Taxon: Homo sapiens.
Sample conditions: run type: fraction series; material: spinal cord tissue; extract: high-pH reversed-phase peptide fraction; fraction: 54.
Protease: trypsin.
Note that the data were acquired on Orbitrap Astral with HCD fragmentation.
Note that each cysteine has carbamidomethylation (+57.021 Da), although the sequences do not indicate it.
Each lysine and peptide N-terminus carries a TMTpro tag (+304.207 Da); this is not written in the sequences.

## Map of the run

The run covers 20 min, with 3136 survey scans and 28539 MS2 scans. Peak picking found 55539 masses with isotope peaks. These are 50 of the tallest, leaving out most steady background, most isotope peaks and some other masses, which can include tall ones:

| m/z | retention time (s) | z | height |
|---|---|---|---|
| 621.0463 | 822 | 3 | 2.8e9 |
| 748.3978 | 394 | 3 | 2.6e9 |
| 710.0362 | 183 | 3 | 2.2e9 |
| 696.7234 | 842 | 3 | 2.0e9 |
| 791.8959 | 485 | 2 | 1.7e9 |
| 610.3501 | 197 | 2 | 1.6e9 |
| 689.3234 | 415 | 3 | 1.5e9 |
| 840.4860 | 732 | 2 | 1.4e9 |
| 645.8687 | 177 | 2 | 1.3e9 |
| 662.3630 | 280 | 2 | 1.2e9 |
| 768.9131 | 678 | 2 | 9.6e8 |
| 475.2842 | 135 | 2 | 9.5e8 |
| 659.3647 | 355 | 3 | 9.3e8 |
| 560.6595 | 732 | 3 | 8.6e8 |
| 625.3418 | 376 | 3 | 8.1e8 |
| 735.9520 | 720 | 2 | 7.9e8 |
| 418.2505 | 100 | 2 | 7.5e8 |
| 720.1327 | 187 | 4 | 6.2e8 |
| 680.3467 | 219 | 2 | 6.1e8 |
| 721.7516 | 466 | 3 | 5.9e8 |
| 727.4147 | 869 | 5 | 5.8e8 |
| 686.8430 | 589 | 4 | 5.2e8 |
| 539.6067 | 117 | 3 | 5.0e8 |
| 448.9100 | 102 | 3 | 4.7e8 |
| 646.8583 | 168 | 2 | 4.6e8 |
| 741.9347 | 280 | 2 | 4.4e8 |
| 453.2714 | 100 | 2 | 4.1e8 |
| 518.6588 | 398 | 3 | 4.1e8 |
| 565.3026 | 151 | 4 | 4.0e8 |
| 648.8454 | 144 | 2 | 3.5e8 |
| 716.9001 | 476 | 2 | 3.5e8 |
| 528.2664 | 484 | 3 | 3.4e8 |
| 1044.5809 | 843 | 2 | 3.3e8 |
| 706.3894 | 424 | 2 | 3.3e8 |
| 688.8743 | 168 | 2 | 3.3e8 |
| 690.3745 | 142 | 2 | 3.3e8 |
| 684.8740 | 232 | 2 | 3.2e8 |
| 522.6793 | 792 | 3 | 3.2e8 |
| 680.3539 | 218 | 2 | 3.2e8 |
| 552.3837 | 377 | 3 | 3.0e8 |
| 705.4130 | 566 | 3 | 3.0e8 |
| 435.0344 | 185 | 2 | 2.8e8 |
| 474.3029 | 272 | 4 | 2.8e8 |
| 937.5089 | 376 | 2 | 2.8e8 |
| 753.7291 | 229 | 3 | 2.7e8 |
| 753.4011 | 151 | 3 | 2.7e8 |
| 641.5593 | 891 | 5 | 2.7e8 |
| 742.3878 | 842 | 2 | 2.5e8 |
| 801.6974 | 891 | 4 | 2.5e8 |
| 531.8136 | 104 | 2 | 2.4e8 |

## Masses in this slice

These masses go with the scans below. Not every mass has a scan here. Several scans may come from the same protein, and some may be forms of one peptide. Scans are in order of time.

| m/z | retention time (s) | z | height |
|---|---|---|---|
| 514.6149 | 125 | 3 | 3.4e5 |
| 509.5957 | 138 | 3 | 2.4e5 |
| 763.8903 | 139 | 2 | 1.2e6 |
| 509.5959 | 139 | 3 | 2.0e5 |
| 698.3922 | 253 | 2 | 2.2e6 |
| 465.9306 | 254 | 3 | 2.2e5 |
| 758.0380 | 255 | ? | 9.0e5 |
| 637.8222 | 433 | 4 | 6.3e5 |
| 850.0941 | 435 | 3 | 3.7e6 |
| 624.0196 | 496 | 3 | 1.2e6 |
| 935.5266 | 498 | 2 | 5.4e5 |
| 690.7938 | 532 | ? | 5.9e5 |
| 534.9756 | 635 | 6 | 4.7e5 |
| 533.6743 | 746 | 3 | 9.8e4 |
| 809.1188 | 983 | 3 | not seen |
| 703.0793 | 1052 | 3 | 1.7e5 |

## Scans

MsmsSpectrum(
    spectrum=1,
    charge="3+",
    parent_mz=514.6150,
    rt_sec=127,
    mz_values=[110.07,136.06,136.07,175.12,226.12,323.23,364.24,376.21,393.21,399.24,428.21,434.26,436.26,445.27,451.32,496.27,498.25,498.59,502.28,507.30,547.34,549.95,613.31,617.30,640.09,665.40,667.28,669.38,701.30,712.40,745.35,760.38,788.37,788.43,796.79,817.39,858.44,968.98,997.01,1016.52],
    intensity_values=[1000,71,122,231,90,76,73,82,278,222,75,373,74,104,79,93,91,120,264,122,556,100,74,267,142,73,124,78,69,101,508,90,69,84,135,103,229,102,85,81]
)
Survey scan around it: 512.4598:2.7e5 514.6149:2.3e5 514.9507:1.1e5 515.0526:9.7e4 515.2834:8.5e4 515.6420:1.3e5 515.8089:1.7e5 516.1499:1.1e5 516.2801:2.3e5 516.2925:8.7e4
Shortlist:
* ELHLQDNNVR [confident]
Identified fragments: y1 at 175.12; y4 at 502.28; y5 at 617.30; y6 at 745.35; y7 at 858.44; y8++ at 498.25; b1 at 434.26; b2 at 547.34; b4++ at 399.24; Imm-H at 110.07

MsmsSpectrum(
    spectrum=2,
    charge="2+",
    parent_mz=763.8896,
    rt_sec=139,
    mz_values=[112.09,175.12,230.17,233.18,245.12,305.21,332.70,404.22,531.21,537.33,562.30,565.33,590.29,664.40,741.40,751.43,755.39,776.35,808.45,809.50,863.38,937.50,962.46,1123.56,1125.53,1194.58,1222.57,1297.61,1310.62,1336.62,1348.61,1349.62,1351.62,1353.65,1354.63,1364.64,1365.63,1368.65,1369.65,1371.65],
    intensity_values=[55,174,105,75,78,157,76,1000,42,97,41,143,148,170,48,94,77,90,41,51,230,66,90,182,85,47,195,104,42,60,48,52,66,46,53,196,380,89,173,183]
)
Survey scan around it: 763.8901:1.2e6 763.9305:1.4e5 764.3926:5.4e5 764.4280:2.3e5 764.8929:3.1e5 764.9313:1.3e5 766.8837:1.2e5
Shortlist:
* PYVSGEADAASR [confident]
Identified fragments: y1 at 175.12; y4 at 404.22; y6 at 590.29; y8 at 776.35; y9 at 863.38; y10 at 962.46; b2 at 565.33; b3 at 664.40; b4 at 751.43; b5 at 808.45; b6 at 937.50; b8 at 1123.56; b9 at 1194.58; y2-NH3 at 245.12; a2 at 537.33; Imm-R-NH3 at 112.09; tag ion at 305.21

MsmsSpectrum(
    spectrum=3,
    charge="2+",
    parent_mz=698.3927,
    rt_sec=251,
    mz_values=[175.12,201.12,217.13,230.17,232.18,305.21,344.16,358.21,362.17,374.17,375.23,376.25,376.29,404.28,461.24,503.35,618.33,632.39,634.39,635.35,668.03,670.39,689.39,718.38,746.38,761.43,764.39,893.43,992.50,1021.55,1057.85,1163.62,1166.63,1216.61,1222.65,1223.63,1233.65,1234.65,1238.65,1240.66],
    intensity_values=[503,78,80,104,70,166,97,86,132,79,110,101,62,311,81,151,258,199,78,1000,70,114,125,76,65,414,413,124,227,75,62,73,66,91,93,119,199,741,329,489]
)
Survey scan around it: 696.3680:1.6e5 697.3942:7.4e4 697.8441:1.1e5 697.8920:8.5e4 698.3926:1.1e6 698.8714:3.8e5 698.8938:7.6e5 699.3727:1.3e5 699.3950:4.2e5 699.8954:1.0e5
Shortlist:
* VVEEPYTVR [confident]
Identified fragments: y1 at 175.12; y3 at 375.23; y5 at 635.35; y6 at 764.39; y7 at 893.43; y8 at 992.50; b1 at 404.28; b2 at 503.35; b3 at 632.39; b4 at 761.43; b6 at 1021.55; y3-NH3 at 358.21; y5-NH3 at 618.33; y6-H2O at 746.38; a1 at 376.29; p-H2O++ at 689.39; internal-TV at 201.12; internal-PYT at 362.17; internal-PYTV at 461.24; tag ion at 305.21

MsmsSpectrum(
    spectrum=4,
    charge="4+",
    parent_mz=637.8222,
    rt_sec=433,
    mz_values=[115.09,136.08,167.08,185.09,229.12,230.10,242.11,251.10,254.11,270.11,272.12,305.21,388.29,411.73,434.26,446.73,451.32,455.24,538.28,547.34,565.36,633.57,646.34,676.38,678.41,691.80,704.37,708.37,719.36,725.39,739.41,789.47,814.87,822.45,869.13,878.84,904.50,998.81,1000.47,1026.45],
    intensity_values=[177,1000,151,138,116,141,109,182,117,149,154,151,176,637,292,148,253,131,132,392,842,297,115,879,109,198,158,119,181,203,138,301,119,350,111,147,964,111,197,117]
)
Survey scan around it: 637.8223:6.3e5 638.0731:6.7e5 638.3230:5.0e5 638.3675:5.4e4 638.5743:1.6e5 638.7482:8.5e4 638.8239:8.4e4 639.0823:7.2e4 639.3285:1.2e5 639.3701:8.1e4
Shortlist:
* EIEIDYTGTEPSSPCNK [confident]
Identified fragments: y1 at 451.32; y2 at 565.36; y3 at 725.39; y4 at 822.45; y4++ at 411.73; y5++ at 455.24; b1 at 434.26; b2 at 547.34; b3 at 676.38; b4 at 789.47; b5 at 904.50; y3-NH3 at 708.37; y5-NH3++ at 446.73; y7-H2O++ at 538.28; p-NH3++++ at 633.57; internal-PS-H2O at 167.08; internal-PS at 185.09; internal-ID at 229.12; internal-PSS-H2O at 254.11; internal-PSS at 272.12; Imm-Y at 136.08; tag ion at 305.21

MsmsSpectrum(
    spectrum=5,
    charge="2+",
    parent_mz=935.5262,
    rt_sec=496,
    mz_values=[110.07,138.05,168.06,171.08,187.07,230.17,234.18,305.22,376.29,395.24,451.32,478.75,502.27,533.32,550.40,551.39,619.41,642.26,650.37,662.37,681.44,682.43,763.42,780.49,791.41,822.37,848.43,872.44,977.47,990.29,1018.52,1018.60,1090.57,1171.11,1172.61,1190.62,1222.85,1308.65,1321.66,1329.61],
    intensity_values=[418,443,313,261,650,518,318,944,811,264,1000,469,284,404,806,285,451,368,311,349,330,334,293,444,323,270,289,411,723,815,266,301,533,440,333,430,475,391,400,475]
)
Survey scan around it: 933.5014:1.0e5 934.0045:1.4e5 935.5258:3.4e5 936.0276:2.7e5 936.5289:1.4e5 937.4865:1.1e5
Shortlist:
* VEEEGEIVMVK [confident]
Identified fragments: y1 at 451.32; y2 at 550.40; y3 at 681.44; y4 at 780.49; b2 at 533.32; b3 at 662.37; b4 at 791.41; b5 at 848.43; b6 at 977.47; b7 at 1090.57; a1 at 376.29

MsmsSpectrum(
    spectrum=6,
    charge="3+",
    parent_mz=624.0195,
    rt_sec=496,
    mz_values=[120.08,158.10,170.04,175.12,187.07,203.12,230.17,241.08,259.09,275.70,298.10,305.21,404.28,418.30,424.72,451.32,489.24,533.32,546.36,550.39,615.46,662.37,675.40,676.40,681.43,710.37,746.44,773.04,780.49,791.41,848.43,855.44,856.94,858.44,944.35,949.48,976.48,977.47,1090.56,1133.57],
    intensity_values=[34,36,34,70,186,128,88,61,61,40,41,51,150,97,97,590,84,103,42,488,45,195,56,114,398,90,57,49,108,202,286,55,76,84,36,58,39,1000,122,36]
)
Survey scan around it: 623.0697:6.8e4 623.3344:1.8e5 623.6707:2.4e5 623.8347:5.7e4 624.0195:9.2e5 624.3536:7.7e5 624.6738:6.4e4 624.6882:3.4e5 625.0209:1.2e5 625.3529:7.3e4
The same neutral mass as scan 5, in a different charge state and at about the same time. Recurring here: scan 5's b4, b5, b6, b7, y1, y2, y3 and y4.
Shortlist:
* VEEEGEIVMVK [confident]
Identified fragments: y1 at 451.32; y2 at 550.39; y2++ at 275.70; y3 at 681.43; y4 at 780.49; b1 at 404.28; b2 at 533.32; b3 at 662.37; b4 at 791.41; b5 at 848.43; b6 at 977.47; b7 at 1090.56; a6 at 949.48; internal-EG at 187.07; internal-EE-H2O at 241.08; internal-EE at 259.09; tag ion at 305.21

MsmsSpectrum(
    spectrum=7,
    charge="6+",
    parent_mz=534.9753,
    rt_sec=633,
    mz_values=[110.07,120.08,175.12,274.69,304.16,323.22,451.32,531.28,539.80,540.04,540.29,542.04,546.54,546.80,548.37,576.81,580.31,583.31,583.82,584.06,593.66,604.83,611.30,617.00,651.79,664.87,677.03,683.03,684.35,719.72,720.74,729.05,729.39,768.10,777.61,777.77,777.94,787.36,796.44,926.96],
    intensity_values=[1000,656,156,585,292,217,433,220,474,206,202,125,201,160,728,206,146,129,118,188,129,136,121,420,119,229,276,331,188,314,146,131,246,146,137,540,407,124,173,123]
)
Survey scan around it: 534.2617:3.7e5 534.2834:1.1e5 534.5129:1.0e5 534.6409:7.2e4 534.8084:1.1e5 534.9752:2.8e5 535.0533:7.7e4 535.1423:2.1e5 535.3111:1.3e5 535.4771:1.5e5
Shortlist: no confident match

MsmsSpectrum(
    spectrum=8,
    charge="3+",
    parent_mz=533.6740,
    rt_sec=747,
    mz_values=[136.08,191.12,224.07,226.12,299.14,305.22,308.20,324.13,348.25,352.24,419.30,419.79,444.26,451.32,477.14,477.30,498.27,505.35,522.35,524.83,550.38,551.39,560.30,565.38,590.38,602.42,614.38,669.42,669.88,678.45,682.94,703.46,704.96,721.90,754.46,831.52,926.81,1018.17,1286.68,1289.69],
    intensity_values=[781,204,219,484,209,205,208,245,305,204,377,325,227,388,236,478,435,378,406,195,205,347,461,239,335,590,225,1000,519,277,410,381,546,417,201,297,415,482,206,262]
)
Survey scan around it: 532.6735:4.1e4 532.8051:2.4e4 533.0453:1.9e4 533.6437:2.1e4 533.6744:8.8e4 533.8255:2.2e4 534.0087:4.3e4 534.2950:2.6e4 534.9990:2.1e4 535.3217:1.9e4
Shortlist:
* TALLQVFAK [confident]
Identified fragments: y1 at 451.32; y2 at 522.35; y3 at 669.42; b2 at 477.30; b3 at 590.38; b4 at 703.46; b5 at 831.52; tag ion at 305.22

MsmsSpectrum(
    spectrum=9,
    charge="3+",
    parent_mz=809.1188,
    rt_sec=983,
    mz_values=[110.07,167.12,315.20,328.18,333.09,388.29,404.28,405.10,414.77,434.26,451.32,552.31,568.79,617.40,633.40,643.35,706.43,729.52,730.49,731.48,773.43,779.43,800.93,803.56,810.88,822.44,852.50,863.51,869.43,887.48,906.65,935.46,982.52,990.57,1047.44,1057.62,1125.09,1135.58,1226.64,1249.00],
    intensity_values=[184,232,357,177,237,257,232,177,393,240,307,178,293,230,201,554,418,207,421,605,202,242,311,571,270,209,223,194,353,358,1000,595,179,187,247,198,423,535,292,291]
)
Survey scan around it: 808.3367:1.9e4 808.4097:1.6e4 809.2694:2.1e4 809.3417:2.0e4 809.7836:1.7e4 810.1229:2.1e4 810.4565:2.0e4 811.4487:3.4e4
Shortlist:
* IAAGLPMAGIPFLTTDLTYR [fairly confident]
Identified fragments: y4 at 552.31; y7 at 869.43; y8 at 982.52; y10 at 1226.64; b4 at 617.40; b5 at 730.49

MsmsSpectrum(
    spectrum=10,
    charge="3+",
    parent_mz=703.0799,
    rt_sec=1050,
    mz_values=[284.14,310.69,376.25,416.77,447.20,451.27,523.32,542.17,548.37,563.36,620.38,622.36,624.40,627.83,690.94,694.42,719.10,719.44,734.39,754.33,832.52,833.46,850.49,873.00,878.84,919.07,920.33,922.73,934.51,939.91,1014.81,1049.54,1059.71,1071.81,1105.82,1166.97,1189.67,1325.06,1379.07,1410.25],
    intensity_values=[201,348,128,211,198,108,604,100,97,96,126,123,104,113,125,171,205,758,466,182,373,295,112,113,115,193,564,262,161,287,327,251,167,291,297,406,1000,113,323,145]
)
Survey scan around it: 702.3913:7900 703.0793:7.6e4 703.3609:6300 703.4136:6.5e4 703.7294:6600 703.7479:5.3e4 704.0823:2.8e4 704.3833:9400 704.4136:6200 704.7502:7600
Shortlist:
* AFPVLLLDTVPWYLR [confident]
Identified fragments: y3 at 451.27; y5 at 734.39; y6 at 833.46; y7 at 934.51; y8 at 1049.54; b1 at 376.25; b2 at 523.32; b3 at 620.38; b4 at 719.44; b5 at 832.52; internal-PWY at 447.20

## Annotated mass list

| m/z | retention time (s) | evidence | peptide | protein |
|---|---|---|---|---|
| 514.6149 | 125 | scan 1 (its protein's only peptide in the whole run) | ELHLQDNNVR | FLRT1 (rests on one peptide) |
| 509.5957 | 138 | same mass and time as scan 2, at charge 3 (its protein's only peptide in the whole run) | PYVSGEADAASR | PPM1F (rests on one peptide) |
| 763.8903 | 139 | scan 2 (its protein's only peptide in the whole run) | PYVSGEADAASR | PPM1F (rests on one peptide) |
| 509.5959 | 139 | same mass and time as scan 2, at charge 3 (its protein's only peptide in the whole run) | PYVSGEADAASR | PPM1F (rests on one peptide) |
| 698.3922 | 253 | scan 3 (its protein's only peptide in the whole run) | VVEEPYTVR | CLUH (rests on one peptide) |
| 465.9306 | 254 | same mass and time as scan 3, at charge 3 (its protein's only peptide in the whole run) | VVEEPYTVR | CLUH (rests on one peptide) |
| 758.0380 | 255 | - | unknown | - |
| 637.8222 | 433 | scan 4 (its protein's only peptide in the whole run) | EIEIDYTGTEPSSPCNK | TMEM30A (rests on one peptide) |
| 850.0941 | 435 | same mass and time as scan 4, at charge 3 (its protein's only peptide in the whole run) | EIEIDYTGTEPSSPCNK | TMEM30A (rests on one peptide) |
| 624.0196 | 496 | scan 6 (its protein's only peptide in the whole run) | VEEEGEIVMVK | RAPGEF2 (rests on one peptide) |
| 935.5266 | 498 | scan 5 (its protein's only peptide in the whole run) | VEEEGEIVMVK | RAPGEF2 (rests on one peptide) |
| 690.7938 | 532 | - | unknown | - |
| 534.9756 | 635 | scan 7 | unknown | - |
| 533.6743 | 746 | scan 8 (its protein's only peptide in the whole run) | TALLQVFAK | RND2 (rests on one peptide) |
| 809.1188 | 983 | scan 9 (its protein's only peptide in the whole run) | IAAGLPMAGIPFLTTDLTYR | TMEM126A (rests on one peptide) |
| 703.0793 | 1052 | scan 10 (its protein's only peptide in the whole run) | AFPVLLLDTVPWYLR | PIGT (rests on one peptide) |